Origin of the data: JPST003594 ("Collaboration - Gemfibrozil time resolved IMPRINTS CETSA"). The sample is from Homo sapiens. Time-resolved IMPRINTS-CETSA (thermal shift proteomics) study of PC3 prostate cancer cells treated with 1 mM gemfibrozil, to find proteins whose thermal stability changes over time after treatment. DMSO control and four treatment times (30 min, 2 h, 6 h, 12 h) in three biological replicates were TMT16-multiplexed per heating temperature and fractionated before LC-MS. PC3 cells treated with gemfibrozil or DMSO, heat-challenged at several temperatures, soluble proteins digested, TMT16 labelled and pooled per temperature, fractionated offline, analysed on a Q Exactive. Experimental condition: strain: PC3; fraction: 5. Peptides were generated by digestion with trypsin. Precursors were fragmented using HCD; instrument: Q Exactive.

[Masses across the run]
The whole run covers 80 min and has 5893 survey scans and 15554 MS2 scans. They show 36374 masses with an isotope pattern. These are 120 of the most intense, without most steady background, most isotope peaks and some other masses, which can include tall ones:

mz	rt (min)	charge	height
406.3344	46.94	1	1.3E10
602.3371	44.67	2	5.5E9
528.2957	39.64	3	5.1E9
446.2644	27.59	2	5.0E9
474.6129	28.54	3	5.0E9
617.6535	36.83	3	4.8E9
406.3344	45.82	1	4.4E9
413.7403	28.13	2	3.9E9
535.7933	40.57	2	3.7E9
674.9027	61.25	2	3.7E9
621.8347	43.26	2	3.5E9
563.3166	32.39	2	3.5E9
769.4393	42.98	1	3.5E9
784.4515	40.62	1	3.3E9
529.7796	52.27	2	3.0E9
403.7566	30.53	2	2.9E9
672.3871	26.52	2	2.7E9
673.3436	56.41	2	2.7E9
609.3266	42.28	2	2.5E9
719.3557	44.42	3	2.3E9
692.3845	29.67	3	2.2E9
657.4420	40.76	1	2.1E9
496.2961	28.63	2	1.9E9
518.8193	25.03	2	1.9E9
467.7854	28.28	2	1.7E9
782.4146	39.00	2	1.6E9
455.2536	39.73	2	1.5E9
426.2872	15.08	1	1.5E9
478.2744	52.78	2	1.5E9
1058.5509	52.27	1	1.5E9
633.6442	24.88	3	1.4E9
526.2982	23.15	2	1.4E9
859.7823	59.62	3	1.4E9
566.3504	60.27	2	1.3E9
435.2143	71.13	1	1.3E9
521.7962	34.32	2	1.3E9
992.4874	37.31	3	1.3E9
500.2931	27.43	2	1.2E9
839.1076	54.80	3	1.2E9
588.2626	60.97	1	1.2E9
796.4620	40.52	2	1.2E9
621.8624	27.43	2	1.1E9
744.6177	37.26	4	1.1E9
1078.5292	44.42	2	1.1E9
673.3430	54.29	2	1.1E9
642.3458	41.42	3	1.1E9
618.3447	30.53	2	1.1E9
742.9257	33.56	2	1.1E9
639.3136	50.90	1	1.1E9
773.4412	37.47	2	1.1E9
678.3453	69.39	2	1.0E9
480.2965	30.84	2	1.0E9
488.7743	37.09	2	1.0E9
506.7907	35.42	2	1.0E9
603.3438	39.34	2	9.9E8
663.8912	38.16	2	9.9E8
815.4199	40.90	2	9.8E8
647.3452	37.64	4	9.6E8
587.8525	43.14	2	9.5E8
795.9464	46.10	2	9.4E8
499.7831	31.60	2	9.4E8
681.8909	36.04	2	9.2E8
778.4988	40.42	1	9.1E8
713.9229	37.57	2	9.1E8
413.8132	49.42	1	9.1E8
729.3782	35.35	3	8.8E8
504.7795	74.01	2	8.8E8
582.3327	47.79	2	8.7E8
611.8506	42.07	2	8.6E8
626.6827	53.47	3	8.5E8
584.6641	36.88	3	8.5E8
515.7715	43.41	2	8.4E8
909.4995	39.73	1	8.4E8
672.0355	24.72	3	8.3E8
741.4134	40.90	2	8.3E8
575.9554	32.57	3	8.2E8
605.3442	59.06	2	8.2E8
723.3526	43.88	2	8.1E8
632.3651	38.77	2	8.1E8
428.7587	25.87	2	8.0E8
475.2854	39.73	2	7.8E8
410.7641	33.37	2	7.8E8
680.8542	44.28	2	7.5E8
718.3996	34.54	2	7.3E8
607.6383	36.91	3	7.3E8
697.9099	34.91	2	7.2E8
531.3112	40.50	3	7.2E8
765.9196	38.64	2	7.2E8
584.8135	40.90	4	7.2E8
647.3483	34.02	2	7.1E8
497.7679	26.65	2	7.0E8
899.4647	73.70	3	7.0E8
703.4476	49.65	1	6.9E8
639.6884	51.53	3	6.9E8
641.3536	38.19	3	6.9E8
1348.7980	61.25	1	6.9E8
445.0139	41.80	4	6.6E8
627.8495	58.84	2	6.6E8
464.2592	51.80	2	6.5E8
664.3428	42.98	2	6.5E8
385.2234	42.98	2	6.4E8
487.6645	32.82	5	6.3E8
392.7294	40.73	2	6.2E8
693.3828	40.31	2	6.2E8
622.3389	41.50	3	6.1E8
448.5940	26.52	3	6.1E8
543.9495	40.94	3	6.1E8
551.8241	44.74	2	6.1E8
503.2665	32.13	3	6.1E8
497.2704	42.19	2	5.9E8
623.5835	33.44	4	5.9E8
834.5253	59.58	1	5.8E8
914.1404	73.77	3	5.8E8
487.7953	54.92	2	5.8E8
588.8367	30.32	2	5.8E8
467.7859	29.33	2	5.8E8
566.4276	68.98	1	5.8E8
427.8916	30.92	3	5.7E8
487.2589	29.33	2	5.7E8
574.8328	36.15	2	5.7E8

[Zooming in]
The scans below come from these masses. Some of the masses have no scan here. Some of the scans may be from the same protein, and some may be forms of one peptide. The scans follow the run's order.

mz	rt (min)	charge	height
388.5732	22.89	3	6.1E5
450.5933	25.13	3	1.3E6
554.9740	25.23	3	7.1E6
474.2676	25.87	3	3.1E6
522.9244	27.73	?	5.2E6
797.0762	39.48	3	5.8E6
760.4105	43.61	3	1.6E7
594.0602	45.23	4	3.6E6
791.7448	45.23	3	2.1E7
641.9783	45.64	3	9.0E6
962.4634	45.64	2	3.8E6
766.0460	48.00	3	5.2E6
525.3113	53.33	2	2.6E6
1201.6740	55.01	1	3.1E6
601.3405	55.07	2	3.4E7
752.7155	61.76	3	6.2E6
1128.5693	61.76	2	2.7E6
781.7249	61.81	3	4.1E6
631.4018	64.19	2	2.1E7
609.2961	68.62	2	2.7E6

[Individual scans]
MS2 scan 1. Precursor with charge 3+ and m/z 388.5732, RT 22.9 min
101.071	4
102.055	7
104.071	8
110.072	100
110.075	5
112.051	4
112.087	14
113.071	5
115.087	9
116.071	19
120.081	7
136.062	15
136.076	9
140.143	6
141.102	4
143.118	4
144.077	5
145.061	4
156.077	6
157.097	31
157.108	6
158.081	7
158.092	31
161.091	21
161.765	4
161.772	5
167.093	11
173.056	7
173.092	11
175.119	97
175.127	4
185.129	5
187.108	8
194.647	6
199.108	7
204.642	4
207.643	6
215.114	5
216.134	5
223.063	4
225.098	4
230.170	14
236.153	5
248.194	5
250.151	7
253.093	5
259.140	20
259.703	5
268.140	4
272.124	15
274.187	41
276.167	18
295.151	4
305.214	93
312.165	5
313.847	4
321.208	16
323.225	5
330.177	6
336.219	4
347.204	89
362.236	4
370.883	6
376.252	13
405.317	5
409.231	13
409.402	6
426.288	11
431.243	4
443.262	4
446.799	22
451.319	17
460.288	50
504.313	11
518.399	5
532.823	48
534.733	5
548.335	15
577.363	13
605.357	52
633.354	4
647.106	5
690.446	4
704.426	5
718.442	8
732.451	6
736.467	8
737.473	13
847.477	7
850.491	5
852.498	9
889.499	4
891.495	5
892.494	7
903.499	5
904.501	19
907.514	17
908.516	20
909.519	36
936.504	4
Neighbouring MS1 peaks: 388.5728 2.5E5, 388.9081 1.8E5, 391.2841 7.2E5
Candidates, best first:
1. VGDK(+304.21)IATR (99%)
Protein: Transketolase (TKT, P29401) (or a close relative)
Peak identities:
112.09 → R-NH3 immonium
157.10 → b2
157.11 → y1-H2O
158.09 → y1-NH3
175.12 → y1
259.14 → y2-NH3
272.12 → b3
276.17 → y2
305.21 → tag ion
330.18 → y3-NH3
347.20 → y3
443.26 → y4-NH3
446.80 → y5++
460.29 → y4
504.31 → y6++
532.82 → y7++
605.36 → int. GDK(+304.21)
704.43 → b4
718.44 → int. GDK(+304.21)I

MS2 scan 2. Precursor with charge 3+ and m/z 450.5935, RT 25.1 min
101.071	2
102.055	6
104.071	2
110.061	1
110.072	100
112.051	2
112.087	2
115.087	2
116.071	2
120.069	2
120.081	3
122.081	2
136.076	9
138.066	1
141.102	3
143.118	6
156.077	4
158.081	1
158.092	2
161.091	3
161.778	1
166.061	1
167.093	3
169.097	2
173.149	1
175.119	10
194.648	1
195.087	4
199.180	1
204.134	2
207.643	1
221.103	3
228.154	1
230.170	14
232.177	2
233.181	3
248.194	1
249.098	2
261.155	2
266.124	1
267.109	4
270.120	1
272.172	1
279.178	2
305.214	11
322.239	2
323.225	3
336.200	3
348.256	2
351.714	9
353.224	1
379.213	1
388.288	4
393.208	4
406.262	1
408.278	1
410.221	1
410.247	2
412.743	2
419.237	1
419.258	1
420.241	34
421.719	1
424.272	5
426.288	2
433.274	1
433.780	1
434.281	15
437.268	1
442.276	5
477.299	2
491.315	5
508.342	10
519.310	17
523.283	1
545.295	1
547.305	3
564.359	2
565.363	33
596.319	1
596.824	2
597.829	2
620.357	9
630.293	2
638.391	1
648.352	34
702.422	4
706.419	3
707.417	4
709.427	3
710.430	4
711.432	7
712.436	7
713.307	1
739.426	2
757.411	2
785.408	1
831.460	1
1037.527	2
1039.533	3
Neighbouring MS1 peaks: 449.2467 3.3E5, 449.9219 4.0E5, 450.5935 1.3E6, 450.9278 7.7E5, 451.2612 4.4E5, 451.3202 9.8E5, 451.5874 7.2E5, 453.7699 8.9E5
Candidates, best first:
1. (+304.21)-DVEHGGK(+304.21) (95%)
Protein: Sequestosome-1 (SQSTM1, Q13501)
Peak identities:
102.06 → E immonium
110.07 → H immonium
167.09 → int. HG-CO
195.09 → int. HG
249.10 → int. EH-H2O
267.11 → int. EH
305.21 → tag ion
351.71 → y4++
393.21 → b4++
420.24 → b1
421.72 → b5++
491.32 → a2
508.34 → y2
519.31 → b2
565.36 → y3
620.36 → a3
648.35 → b3
702.42 → y4
757.41 → a4
785.41 → b4
831.46 → y5

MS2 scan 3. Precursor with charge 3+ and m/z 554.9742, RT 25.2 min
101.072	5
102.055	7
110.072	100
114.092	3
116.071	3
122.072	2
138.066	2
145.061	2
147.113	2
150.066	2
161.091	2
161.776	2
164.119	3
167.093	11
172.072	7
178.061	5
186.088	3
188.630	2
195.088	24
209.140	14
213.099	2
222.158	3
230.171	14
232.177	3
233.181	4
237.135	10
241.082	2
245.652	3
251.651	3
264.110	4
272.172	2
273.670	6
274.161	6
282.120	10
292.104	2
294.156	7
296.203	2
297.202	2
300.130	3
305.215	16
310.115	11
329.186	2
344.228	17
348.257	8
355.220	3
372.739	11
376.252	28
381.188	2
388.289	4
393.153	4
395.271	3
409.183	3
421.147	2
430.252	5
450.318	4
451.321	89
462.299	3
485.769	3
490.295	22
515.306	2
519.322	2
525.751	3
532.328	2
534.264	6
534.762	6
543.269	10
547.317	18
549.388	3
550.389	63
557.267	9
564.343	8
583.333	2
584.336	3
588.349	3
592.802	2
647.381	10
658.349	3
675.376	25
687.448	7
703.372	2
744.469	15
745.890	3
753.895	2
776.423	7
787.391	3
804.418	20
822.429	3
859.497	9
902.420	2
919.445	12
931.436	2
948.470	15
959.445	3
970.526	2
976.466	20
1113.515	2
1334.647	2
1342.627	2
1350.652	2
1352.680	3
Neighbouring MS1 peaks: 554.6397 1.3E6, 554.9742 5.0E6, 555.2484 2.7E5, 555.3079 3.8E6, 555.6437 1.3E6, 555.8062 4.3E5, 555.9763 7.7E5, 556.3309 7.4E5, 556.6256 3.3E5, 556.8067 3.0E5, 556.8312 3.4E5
Candidates, best first:
1. (+304.21)-ANGQEN(+0.98)GHVK(+304.21) (99%)
Protein: Myristoylated alanine-rich C-kinase substrate (MARCKS, P29966) (or a close relative)
Peak identities:
101.07 → Q immonium
102.06 → E immonium
110.07 → H immonium
167.09 → int. GH-CO
172.07 → int. NG
186.09 → int. GQ
195.09 → int. GH
209.14 → int. HV-CO
237.14 → int. HV
294.16 → int. GHV
300.13 → int. NGQ
305.22 → tag ion
310.12 → int. N(+0.98)GH
344.23 → y3++
348.26 → a1
372.74 → y4++
376.25 → b1
409.18 → int. N(+0.98)GHV
430.25 → y5++
451.32 → y1
462.30 → a2
485.77 → y6-H2O++
490.30 → b2
519.32 → a3
547.32 → b3
550.39 → y2
557.27 → b8++
647.38 → a4
658.35 → b4-NH3
675.38 → b4
687.45 → y3
744.47 → y4
776.42 → a5
787.39 → b5-NH3
804.42 → b5
859.50 → y5
902.42 → b6-NH3
919.45 → b6
948.47 → a7
959.45 → b7-NH3
970.53 → y6-H2O
976.47 → b7

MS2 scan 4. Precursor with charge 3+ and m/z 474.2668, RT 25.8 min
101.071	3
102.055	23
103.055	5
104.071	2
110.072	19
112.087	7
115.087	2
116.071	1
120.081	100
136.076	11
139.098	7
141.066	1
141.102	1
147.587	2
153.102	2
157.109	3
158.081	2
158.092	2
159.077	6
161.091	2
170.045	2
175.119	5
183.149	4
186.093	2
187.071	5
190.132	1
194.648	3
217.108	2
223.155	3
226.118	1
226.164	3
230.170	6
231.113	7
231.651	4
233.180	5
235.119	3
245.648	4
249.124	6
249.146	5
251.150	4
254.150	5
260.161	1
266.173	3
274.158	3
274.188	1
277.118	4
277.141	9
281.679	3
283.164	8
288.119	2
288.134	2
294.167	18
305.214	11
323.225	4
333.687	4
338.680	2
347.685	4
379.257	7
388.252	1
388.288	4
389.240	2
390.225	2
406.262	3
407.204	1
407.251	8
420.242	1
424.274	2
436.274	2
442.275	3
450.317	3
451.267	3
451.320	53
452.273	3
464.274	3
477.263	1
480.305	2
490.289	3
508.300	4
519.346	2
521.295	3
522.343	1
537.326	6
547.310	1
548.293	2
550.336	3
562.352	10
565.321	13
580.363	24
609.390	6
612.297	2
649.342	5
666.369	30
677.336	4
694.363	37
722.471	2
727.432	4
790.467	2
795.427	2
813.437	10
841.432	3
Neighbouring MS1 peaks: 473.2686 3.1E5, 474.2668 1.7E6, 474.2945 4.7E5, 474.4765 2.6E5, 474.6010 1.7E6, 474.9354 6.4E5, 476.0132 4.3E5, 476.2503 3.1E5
Candidates, best first:
1. RHLTGEFEK(+304.21) (99%)
Protein: GTP-binding nuclear protein Ran (RAN, P62826)
Peak identities:
102.06 → E immonium
110.07 → H immonium
112.09 → R-NH3 immonium
120.08 → F immonium
141.07 → int. TG-H2O
147.59 → b2++
159.08 → int. TG
187.07 → int. GE
223.16 → int. HL-CO
226.16 → y1++
245.65 → b4-H2O++
249.12 → int. EF-CO
251.15 → int. HL
266.17 → a2
274.16 → b5-H2O++
277.12 → int. EF
277.14 → b2-NH3
281.68 → y2-H2O++
283.16 → b5++
288.12 → int. TGE
294.17 → b2
305.21 → tag ion
338.68 → b6-H2O++
347.69 → b6++
379.26 → a3
389.24 → b3-H2O
390.23 → b3-NH3
407.25 → b3
451.32 → y1
480.31 → a4
490.29 → b4-H2O
508.30 → b4
537.33 → a5
547.31 → b5-H2O
548.29 → b5-NH3
562.35 → y2-H2O
565.32 → b5
580.36 → y2
666.37 → a6
677.34 → b6-NH3
694.36 → b6
727.43 → y3
813.44 → a7
841.43 → b7

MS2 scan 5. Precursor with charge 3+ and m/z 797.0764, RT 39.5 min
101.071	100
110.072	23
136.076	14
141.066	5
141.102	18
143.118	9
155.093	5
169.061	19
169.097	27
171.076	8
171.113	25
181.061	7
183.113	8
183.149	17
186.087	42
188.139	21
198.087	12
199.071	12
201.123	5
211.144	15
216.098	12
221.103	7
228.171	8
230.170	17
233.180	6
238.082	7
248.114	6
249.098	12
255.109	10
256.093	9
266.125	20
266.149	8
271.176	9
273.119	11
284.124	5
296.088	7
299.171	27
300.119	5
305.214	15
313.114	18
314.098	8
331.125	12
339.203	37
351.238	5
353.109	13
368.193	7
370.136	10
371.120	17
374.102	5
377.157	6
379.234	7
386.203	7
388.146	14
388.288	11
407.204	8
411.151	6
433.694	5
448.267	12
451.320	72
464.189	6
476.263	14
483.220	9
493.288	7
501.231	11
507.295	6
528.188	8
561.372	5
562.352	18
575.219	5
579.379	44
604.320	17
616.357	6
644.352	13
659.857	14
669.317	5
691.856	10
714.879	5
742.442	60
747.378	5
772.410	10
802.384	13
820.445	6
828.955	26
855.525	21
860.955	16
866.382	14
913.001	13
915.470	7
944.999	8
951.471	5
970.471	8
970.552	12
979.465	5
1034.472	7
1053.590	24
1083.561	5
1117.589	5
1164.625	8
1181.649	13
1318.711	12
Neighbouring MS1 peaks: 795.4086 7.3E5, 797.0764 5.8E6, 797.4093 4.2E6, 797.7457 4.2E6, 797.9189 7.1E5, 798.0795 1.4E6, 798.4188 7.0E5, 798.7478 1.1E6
Candidates, best first:
1. LGQSDPAPLQHQM(+15.99)DIYQK(+304.21) (99%)
Protein: Transketolase (TKT, P29401)
Peak identities:
101.07 → Q immonium
110.07 → H immonium
136.08 → Y immonium
143.12 → a2
171.11 → b2
255.11 → int. GQS-H2O
266.15 → int. PAP
271.18 → a3
273.12 → int. GQS
284.12 → int. DPA
299.17 → b3
300.12 → int. SDP
305.21 → tag ion
313.11 → int. QSD-H2O
331.13 → int. QSD
339.20 → int. PLQ
368.19 → b4-H2O
379.23 → int. PAPL
386.20 → b4
388.15 → int. GQSD
451.32 → y1
476.26 → int. PLQH
483.22 → b5-H2O
501.23 → b5
507.30 → int. PAPLQ
528.19 → int. HQM(+15.99)D
561.37 → y2-H2O
562.35 → y2-NH3
579.38 → y2
604.32 → int. PLQHQ
644.35 → int. PAPLQH
659.86 → y8-CH4SO++
669.32 → b7
691.86 → y8++
742.44 → y3
747.38 → y9-NH3++
828.96 → y11-CH4SO++
855.53 → y4
860.96 → y11++
913.00 → y13-CH4SO++
945.00 → y13++
970.55 → y5
1053.59 → y6-CH4SO
1117.59 → y6
1181.65 → y7-CH4SO
1318.71 → y8-CH4SO

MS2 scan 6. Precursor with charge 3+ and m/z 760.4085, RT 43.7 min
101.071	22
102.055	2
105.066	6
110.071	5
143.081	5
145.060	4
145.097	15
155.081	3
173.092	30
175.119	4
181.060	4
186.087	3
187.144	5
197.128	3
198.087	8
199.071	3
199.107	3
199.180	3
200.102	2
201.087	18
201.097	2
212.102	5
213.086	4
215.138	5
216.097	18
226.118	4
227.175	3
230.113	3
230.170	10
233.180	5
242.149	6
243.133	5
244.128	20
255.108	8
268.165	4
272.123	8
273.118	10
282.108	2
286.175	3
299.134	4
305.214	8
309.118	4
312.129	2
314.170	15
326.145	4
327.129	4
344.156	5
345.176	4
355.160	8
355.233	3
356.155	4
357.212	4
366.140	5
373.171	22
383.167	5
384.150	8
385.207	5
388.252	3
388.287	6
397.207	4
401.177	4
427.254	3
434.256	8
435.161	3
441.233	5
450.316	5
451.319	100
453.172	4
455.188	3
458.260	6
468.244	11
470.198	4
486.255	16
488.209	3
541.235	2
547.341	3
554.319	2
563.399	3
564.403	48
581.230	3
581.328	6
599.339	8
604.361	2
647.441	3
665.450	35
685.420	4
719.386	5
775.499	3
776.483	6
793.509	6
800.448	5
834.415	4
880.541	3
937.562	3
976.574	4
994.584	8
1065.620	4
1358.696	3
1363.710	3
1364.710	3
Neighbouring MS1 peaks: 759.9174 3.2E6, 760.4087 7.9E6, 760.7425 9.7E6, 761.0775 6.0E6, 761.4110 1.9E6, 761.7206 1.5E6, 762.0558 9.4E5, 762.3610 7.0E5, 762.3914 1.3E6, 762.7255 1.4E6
Candidates, best first:
1. TAAELLQSQGSQAGGSQTLK(+304.21) (99%)
Protein: Septin-6 (SEPTIN6, Q14141)
Peak identities:
101.07 → Q immonium
102.06 → E immonium
143.08 → int. AA
145.06 → int. GS
145.10 → a2
155.08 → b2-H2O
173.09 → b2
186.09 → int. QG
187.14 → int. TL-CO
197.13 → int. TL-H2O
198.09 → int. QS-H2O
199.18 → int. LL-CO
200.10 → int. QA
201.09 → int. AE
212.10 → int. QT-H2O
215.14 → int. TL
216.10 → int. QS
226.12 → b3-H2O
227.18 → int. LL
230.11 → int. QT
242.15 → int. LQ
243.13 → int. EL
244.13 → b3
255.11 → int. SQG-H2O
272.12 → int. AAE
273.12 → int. SQG
305.21 → tag ion
314.17 → int. AEL
326.15 → int. QSQ-H2O
344.16 → int. QSQ
345.18 → a4
355.16 → b4-H2O
355.23 → int. LLQ
373.17 → b4
385.21 → int. AAEL
388.25 → y4-H2O++
401.18 → int. QSQG
427.25 → int. AELL
451.32 → y1
458.26 → a5
468.24 → b5-H2O
486.26 → b5
564.40 → y2
581.33 → b6-H2O
599.34 → b6
647.44 → y3-H2O
665.45 → y3
775.50 → y4-H2O
776.48 → y4-NH3
793.51 → y4
880.54 → y5
937.56 → y6
976.57 → y7-H2O
994.58 → y7
1065.62 → y8

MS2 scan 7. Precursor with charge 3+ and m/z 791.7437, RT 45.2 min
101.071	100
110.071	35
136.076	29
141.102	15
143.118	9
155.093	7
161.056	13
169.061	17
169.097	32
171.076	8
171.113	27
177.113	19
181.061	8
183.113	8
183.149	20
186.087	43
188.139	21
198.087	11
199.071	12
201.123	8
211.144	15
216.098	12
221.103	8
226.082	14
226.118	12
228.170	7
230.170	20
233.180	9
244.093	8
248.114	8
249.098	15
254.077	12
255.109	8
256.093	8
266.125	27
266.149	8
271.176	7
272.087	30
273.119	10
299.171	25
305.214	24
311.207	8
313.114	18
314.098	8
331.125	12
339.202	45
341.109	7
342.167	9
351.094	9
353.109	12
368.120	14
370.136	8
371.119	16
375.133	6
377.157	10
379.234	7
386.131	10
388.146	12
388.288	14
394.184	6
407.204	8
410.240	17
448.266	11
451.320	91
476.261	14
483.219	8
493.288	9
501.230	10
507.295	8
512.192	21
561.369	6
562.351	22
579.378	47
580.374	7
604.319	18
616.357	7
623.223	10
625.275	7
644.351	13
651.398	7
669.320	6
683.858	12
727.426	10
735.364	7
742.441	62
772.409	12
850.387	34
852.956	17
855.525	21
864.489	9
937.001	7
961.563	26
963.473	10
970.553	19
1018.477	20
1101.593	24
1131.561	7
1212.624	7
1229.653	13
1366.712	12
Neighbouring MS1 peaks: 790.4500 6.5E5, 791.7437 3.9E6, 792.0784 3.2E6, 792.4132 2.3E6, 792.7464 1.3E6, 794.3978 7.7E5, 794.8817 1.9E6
Compared with scan 5, the neutral mass is about 16.00 Da lighter. Shared peaks include that scan's b3, b5, b7, y1, y2, y3, y4 and y5. Shifted by that mass, divided by the ion's charge: scan 5's y6 to 1101.59, y8++ to 683.86, y11++ to 852.96, y13++ to 937.00.
Candidates, best first:
1. LGQSDPAPLQHQMDIYQK(+304.21) (99%)
Protein: Transketolase (TKT, P29401)
Peak identities:
101.07 → Q immonium
110.07 → H immonium
136.08 → Y immonium
143.12 → a2
171.11 → b2
255.11 → int. GQS-H2O
266.15 → int. PAP
271.18 → a3
273.12 → int. GQS
299.17 → b3
305.21 → tag ion
313.11 → int. QSD-H2O
331.13 → int. QSD
339.20 → int. PLQ
375.13 → int. QMD
379.23 → int. PAPL
388.15 → int. GQSD
394.18 → int. QHQ
410.24 → int. APLQ
451.32 → y1
476.26 → int. PLQH
483.22 → b5-H2O
501.23 → b5
507.30 → int. PAPLQ
512.19 → int. HQMD
561.37 → y2-H2O
562.35 → y2-NH3
579.38 → y2
604.32 → int. PLQHQ
644.35 → int. PAPLQH
669.32 → b7
683.86 → y8++
735.36 → int. PLQHQM
742.44 → y3
852.96 → y11++
855.53 → y4
937.00 → y13++
970.55 → y5
1101.59 → y6
1212.62 → y7-NH3
1229.65 → y7
1366.71 → y8

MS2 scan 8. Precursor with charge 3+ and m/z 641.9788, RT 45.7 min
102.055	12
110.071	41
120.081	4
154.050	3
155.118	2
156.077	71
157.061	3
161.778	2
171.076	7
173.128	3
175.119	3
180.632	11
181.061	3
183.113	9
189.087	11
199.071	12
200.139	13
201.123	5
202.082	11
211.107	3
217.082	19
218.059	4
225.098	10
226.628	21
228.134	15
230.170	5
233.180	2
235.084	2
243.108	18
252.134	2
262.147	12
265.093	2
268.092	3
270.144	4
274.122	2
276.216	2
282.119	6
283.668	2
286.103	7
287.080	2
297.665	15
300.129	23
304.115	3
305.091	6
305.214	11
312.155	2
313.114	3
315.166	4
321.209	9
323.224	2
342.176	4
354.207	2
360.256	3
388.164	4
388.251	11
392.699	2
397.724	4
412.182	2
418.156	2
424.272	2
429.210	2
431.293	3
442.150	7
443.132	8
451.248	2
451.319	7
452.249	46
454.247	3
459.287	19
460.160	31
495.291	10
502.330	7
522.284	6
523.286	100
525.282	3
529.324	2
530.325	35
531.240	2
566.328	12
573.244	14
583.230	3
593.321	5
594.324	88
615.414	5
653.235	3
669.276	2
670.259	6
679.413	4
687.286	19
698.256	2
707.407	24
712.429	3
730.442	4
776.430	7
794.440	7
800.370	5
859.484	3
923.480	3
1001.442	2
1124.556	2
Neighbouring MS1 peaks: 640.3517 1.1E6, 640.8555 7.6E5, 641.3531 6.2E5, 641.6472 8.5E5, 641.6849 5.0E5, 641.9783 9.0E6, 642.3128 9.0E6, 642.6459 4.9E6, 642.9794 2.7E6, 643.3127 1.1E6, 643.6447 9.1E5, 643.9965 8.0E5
Candidates, best first:
1. (+304.21)-M(+15.99)AAISESNINLC(+57.02)GSH (99%)
Protein: Transketolase (TKT, P29401)
Peak identities:
102.06 → E immonium
110.07 → H immonium
156.08 → y1
173.13 → int. IS-CO
183.11 → int. IS-H2O
189.09 → int. SE-CO
199.07 → int. SE-H2O
200.14 → int. NI-CO
201.12 → int. IS
202.08 → int. SN
217.08 → int. SE
218.06 → int. C(+57.02)G
225.10 → y2-H2O
228.13 → int. NI
243.11 → y2
274.12 → int. LC(+57.02)
282.12 → y3-H2O
286.10 → int. SES-H2O
287.08 → int. C(+57.02)GS-H2O
300.13 → y3
304.12 → int. SES
305.09 → int. C(+57.02)GS
305.21 → tag ion
315.17 → int. SNI
342.18 → int. NIN
388.16 → int. NLC(+57.02)
418.16 → int. SESN
429.21 → int. SNIN
442.15 → y4-H2O
452.25 → b1
459.29 → b2-CH4SO
460.16 → y4
495.29 → a2
523.29 → b2
530.33 → b3-CH4SO
566.33 → a3
573.24 → y5
594.32 → b3
669.28 → y6-H2O
670.26 → y6-NH3
679.41 → a4
687.29 → y6
707.41 → b4
730.44 → b5-CH4SO
776.43 → b5-H2O
794.44 → b5
800.37 → y7
859.48 → b6-CH4SO
923.48 → b6
1001.44 → y9
1124.56 → b8

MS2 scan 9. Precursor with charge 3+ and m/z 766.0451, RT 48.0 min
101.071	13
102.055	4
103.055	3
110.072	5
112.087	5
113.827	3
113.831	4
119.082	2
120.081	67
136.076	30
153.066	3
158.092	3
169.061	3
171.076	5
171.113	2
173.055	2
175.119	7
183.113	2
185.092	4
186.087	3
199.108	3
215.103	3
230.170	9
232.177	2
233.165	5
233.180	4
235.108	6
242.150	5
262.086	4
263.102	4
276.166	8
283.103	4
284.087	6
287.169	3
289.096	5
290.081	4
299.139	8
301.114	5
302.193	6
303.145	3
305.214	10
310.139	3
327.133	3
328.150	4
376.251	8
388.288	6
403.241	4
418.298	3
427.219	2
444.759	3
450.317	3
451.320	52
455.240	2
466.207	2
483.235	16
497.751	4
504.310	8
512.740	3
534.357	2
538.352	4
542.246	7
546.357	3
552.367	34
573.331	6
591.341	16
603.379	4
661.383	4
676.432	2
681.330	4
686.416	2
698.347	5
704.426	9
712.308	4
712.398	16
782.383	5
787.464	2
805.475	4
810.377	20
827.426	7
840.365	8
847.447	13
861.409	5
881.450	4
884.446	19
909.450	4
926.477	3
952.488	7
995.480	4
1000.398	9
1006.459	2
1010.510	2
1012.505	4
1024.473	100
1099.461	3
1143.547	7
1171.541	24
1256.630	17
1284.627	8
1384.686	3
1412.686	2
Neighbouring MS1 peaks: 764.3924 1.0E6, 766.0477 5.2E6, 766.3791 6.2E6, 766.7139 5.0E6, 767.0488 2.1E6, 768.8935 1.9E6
Candidates, best first:
1. YYRPTEVDFLQGDC(+57.02)TK(+304.21) (99%)
Protein: GDP-mannose 4,6 dehydratase (GMDS, O60547)
Peak identities:
101.07 → Q immonium
102.06 → E immonium
112.09 → R-NH3 immonium
120.08 → F immonium
136.08 → Y immonium
158.09 → int. QG-CO
171.11 → int. PT-CO
173.06 → int. GD
186.09 → int. QG
199.11 → int. PT
215.10 → int. VD
235.11 → int. DF-CO
242.15 → int. LQ
262.09 → int. C(+57.02)T
263.10 → int. DF
299.14 → a2
301.11 → int. QGD
305.21 → tag ion
310.14 → int. PTE-H2O
327.13 → b2
328.15 → int. PTE
427.22 → int. PTEV
451.32 → y1
455.24 → a3
466.21 → b3-NH3
483.24 → b3
497.75 → y6-H2O++
512.74 → b8++
534.36 → y2-H2O
542.25 → int. PTEVD
552.37 → y2
681.33 → b5
712.40 → y3
782.38 → a6
810.38 → b6
827.43 → y4
881.45 → a7
884.45 → y5
909.45 → b7
995.48 → y6-NH3
1006.46 → b8-H2O
1012.51 → y6
1024.47 → b8
1143.55 → a9
1171.54 → b9
1256.63 → a10
1284.63 → b10
1384.69 → a11
1412.69 → b11

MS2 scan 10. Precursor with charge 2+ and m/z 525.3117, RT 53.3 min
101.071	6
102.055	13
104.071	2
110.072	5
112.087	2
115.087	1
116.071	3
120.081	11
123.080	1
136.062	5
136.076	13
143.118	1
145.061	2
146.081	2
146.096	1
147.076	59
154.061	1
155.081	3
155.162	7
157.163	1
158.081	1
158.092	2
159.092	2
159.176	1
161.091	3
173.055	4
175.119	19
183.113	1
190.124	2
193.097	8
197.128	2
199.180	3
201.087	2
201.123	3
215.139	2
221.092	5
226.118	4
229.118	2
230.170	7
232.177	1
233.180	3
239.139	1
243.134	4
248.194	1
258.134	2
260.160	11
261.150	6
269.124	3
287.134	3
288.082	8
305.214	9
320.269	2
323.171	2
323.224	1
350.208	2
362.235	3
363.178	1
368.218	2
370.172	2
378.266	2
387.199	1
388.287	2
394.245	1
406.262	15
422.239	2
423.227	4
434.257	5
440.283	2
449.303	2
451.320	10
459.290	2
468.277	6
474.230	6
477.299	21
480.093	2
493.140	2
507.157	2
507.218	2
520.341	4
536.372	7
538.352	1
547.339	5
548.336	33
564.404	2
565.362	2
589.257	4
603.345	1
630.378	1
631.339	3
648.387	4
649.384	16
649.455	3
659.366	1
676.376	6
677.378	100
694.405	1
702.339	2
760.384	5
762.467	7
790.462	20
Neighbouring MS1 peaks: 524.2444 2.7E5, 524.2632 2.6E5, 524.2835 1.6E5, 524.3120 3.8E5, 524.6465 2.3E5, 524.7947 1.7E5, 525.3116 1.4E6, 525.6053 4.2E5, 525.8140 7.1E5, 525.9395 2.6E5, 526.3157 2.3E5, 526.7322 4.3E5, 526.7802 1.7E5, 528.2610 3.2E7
Candidates, best first:
1. (+304.21)-TAAELLQ (95%)
Protein: Septin-6 (SEPTIN6, Q14141)
Peak identities:
101.07 → Q immonium
102.06 → E immonium
147.08 → y1
201.09 → int. AE
243.13 → y2-NH3
260.16 → y2
305.21 → tag ion
378.27 → a1
406.26 → b1
449.30 → a2
459.29 → b2-H2O
477.30 → b2
520.34 → a3
548.34 → b3
649.38 → a4
659.37 → b4-H2O
677.38 → b4
762.47 → a5
790.46 → b5

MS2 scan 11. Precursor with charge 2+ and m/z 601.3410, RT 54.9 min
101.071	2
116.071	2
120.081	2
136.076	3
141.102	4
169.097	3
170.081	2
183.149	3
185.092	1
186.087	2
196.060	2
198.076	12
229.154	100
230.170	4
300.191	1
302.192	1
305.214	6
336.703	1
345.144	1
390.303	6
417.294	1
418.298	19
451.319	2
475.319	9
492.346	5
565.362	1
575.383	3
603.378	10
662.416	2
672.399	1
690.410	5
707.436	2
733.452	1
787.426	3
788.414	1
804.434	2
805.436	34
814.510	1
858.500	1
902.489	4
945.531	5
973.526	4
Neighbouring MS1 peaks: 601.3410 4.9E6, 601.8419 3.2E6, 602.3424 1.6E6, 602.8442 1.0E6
Candidates, best first:
1. (+304.21)-LGQSDPAPL (99%)
Protein: Transketolase (TKT, P29401)
Peak identities:
101.07 → Q immonium
141.10 → int. PA-CO
169.10 → int. PA
186.09 → int. GQ
229.15 → y2
300.19 → y3
305.21 → tag ion
390.30 → a1
418.30 → b1
475.32 → b2
575.38 → a3
603.38 → b3
662.42 → a4
672.40 → b4-H2O
690.41 → b4
787.43 → b5-H2O
788.41 → b5-NH3
805.44 → b5
902.49 → b6
945.53 → a7
973.53 → b7

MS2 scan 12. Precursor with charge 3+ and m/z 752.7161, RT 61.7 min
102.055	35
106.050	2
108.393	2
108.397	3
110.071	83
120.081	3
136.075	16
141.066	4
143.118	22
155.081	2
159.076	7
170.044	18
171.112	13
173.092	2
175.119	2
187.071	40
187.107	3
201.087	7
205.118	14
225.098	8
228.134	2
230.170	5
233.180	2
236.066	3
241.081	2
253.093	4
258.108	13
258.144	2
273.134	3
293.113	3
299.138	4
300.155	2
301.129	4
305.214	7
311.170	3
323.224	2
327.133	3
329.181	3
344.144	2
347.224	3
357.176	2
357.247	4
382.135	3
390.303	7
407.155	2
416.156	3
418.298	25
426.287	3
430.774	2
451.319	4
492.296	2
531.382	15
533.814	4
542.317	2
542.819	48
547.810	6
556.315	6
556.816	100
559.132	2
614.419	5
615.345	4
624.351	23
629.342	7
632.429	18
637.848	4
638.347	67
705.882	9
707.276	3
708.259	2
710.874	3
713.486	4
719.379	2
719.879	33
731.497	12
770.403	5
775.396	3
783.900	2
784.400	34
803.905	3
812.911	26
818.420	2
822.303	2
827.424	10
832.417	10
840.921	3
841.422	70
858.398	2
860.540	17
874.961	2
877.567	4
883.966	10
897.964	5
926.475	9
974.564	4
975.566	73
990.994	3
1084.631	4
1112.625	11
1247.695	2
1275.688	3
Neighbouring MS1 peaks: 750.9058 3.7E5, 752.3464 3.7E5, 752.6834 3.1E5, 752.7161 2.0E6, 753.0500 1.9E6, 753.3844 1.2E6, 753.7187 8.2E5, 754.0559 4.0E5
Candidates, best first:
1. (+304.21)-ILTVEDHYYEGGIGEAVS (99%)
Protein: Transketolase (TKT, P29401)
Peak identities:
102.06 → E immonium
106.05 → y1
110.07 → H immonium
136.08 → Y immonium
143.12 → int. GI-CO
159.08 → int. EG-CO
171.11 → int. GI
173.09 → int. EA-CO
187.07 → int. EG
187.11 → y2-H2O
201.09 → int. EA
205.12 → y2
225.10 → int. DH-CO
228.13 → int. GGI
253.09 → int. DH
258.11 → int. GEA
258.14 → y3-H2O
273.13 → int. HY-CO
293.11 → int. YE
299.14 → int. YY-CO
300.16 → int. IGE
301.13 → int. HY
305.21 → tag ion
327.13 → int. YY
344.14 → int. VED
357.18 → int. EGGI
382.14 → int. EDH
390.30 → a1
407.16 → int. YEGG
416.16 → int. DHY
418.30 → b1
531.38 → b2
547.81 → b7-H2O++
556.82 → b7++
614.42 → b3-H2O
629.34 → b8-H2O++
632.43 → b3
638.35 → b8++
710.87 → b9-H2O++
713.49 → b4-H2O
719.88 → b9++
731.50 → b4
775.40 → b10-H2O++
784.40 → b10++
803.91 → b11-H2O++
812.91 → b11++
832.42 → b12-H2O++
841.42 → b12++
860.54 → b5
897.96 → b13++
926.48 → b14++
975.57 → b6
990.99 → b15++
1084.63 → a7
1112.63 → b7
1247.70 → a8
1275.69 → b8

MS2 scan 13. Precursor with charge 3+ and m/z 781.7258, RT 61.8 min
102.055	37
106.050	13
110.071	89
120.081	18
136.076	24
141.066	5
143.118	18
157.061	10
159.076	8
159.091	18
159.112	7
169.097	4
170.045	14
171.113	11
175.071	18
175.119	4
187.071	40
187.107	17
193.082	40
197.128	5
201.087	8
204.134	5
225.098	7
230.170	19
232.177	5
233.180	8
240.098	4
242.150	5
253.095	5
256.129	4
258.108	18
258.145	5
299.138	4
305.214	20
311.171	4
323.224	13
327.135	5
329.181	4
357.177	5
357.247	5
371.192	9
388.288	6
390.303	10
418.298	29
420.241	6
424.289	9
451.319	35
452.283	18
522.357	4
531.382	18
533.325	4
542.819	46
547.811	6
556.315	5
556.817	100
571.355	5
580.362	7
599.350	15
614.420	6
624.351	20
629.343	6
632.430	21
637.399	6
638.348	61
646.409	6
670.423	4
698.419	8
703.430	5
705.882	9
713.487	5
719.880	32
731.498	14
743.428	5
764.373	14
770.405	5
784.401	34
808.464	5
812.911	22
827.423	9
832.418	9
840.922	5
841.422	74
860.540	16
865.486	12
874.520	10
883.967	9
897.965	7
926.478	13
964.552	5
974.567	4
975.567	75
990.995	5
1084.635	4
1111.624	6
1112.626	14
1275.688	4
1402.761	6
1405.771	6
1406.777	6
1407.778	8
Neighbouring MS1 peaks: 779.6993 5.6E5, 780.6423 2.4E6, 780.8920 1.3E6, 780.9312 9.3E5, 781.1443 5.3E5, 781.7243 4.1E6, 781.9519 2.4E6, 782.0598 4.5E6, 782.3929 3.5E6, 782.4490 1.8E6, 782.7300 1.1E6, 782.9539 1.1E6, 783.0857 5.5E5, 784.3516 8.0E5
Relative to scan 12, this peptide measures about 87.03 Da heavier. The peaks in common include that scan's b9++, b10++, b11++, b12++, b13++, b14++, b15++ and y1.
Candidates, best first:
1. (+304.21)-ILTVEDHYYEGGIGEAVSS (99%)
Protein: Transketolase (TKT, P29401)
Peak identities:
102.06 → E immonium
106.05 → y1
110.07 → H immonium
136.08 → Y immonium
143.12 → int. GI-CO
159.08 → int. EG-CO
159.11 → int. VS-CO
169.10 → int. VS-H2O
171.11 → int. GI
175.07 → y2-H2O
187.07 → int. EG
187.11 → int. VS
193.08 → y2
201.09 → int. EA
225.10 → int. DH-CO
240.10 → int. GEA-H2O
253.10 → int. DH
258.11 → int. GEA
258.15 → int. AVS
299.14 → int. YY-CO
305.21 → tag ion
327.14 → int. YY
357.18 → int. EGGI
371.19 → int. IGEA
390.30 → a1
418.30 → b1
531.38 → b2
547.81 → b7-H2O++
556.82 → b7++
614.42 → b3-H2O
629.34 → b8-H2O++
632.43 → b3
638.35 → b8++
713.49 → b4-H2O
719.88 → b9++
731.50 → b4
784.40 → b10++
812.91 → b11++
832.42 → b12-H2O++
841.42 → b12++
860.54 → b5
897.97 → b13++
926.48 → b14++
975.57 → b6
991.00 → b15++
1084.64 → a7
1112.63 → b7
1275.69 → b8

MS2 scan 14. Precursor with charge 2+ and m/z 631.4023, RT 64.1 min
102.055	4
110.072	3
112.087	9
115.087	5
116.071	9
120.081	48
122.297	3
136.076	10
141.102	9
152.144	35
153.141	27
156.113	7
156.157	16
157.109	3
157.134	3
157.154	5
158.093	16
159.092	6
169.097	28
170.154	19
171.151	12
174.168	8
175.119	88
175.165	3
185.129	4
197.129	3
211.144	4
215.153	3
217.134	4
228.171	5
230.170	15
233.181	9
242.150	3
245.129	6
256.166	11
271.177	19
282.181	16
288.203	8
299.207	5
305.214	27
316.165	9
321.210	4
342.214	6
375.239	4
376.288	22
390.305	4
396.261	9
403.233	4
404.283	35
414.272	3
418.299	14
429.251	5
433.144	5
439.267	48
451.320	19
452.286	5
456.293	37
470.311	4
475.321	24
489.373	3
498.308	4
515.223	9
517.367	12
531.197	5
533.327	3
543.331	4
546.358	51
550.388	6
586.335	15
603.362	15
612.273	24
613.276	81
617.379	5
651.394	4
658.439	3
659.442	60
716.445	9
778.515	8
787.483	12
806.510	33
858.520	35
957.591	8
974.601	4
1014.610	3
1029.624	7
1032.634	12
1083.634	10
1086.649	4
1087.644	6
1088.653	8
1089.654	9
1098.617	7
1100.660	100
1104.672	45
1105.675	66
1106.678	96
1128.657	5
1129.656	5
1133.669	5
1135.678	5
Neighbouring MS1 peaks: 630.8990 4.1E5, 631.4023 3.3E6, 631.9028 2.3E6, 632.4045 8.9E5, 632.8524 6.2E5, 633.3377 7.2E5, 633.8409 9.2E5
Candidates, best first:
1. (+304.21)-VAALFPALR (99%)
Protein: Sequestosome-1 (SQSTM1, Q13501)
Peak identities:
112.09 → R-NH3 immonium
120.08 → F immonium
157.11 → y1-H2O
158.09 → y1-NH3
175.12 → y1
256.17 → int. AAL
271.18 → y2-NH3
282.18 → int. PAL
288.20 → y2
305.21 → tag ion
316.17 → int. FPA
342.21 → y3-NH3
376.29 → a1
403.23 → int. AALF
404.28 → b1
429.25 → int. ALFP
439.27 → y4-NH3
456.29 → y4
475.32 → b2
546.36 → b3
586.34 → y5-NH3
603.36 → y5
659.44 → b4
716.45 → y6
778.52 → a5
787.48 → y7
806.51 → b5
858.52 → y8
974.60 → b7

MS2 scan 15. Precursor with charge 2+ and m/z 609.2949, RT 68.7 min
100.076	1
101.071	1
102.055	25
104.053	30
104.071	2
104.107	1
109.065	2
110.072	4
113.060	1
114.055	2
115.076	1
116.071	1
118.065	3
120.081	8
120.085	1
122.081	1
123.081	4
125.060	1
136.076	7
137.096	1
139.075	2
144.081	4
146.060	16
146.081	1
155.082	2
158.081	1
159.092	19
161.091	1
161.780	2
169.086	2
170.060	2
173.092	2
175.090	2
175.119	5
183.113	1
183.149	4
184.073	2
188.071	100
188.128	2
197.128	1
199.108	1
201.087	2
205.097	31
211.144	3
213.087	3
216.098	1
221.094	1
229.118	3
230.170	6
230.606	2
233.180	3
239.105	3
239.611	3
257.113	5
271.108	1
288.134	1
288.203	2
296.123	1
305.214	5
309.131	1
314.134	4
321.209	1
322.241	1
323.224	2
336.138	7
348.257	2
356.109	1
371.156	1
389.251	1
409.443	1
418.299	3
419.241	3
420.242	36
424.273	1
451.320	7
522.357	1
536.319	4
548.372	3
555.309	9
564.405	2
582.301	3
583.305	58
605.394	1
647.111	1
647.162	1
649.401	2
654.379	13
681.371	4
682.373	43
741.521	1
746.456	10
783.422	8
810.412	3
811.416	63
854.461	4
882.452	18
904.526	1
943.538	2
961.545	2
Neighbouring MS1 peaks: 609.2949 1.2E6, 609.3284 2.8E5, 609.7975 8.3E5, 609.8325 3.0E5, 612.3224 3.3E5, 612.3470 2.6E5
Candidates, best first:
1. (+304.21)-DYVEAMW (95%)
Protein: GDP-mannose 4,6 dehydratase (GMDS, O60547)
Peak identities:
102.06 → E immonium
104.05 → M immonium
136.08 → Y immonium
159.09 → W immonium
173.09 → int. EA-CO
201.09 → int. EA
205.10 → y1
229.12 → int. VE
305.21 → tag ion
336.14 → y2
420.24 → b1
555.31 → a2
583.31 → b2
654.38 → a3
682.37 → b3
783.42 → a4
811.42 → b4
854.46 → a5
882.45 → b5

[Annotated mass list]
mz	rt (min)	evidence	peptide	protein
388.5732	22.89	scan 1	VGDK(+304.21)IATR	TKT (or a close relative)
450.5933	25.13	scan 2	(+304.21)-DVEHGGK(+304.21)	SQSTM1
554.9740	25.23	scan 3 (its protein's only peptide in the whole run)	(+304.21)-ANGQEN(+0.98)GHVK(+304.21)	MARCKS (or a close relative) (rests on one peptide)
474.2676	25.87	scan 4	RHLTGEFEK(+304.21)	RAN
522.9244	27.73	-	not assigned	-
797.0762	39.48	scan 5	LGQSDPAPLQHQM(+15.99)DIYQK(+304.21)	TKT
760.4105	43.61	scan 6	TAAELLQSQGSQAGGSQTLK(+304.21)	SEPTIN6
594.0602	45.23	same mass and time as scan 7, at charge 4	LGQSDPAPLQHQMDIYQK(+304.21)	TKT
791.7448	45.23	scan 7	LGQSDPAPLQHQMDIYQK(+304.21)	TKT
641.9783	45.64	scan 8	(+304.21)-M(+15.99)AAISESNINLC(+57.02)GSH	TKT
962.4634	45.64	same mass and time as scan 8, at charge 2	(+304.21)-M(+15.99)AAISESNINLC(+57.02)GSH	TKT
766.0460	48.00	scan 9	YYRPTEVDFLQGDC(+57.02)TK(+304.21)	GMDS
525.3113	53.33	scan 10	(+304.21)-TAAELLQ	SEPTIN6
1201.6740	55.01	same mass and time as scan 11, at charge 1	(+304.21)-LGQSDPAPL	TKT
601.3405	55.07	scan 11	(+304.21)-LGQSDPAPL	TKT
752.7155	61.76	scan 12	(+304.21)-ILTVEDHYYEGGIGEAVS	TKT
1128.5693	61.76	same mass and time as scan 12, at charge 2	(+304.21)-ILTVEDHYYEGGIGEAVS	TKT
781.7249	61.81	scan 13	(+304.21)-ILTVEDHYYEGGIGEAVSS	TKT
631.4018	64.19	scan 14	(+304.21)-VAALFPALR	SQSTM1
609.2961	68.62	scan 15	(+304.21)-DYVEAMW	GMDS

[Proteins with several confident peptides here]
- Scans 1, 5, 7, 8, 11, 12 and 13: 6 peptides of Transketolase (TKT, P29401). These scans cover residues 187-204, 311-318, 402-416 and 556-574 of its 623 residues. 1 of the peptides could also come from a close relative.
- Scans 2 and 14: 2 peptides of Sequestosome-1 (SQSTM1, Q13501). These scans cover residues 51-59 and 258-264 of its 440 residues.
- Scans 6 and 10: 2 peptides of Septin-6 (SEPTIN6, Q14141). These scans cover residues 401-420 of its 434 residues.
- Scans 9 and 15: 2 peptides of GDP-mannose 4,6 dehydratase (GMDS, O60547). These scans cover residues 254-260 and 323-338 of its 372 residues.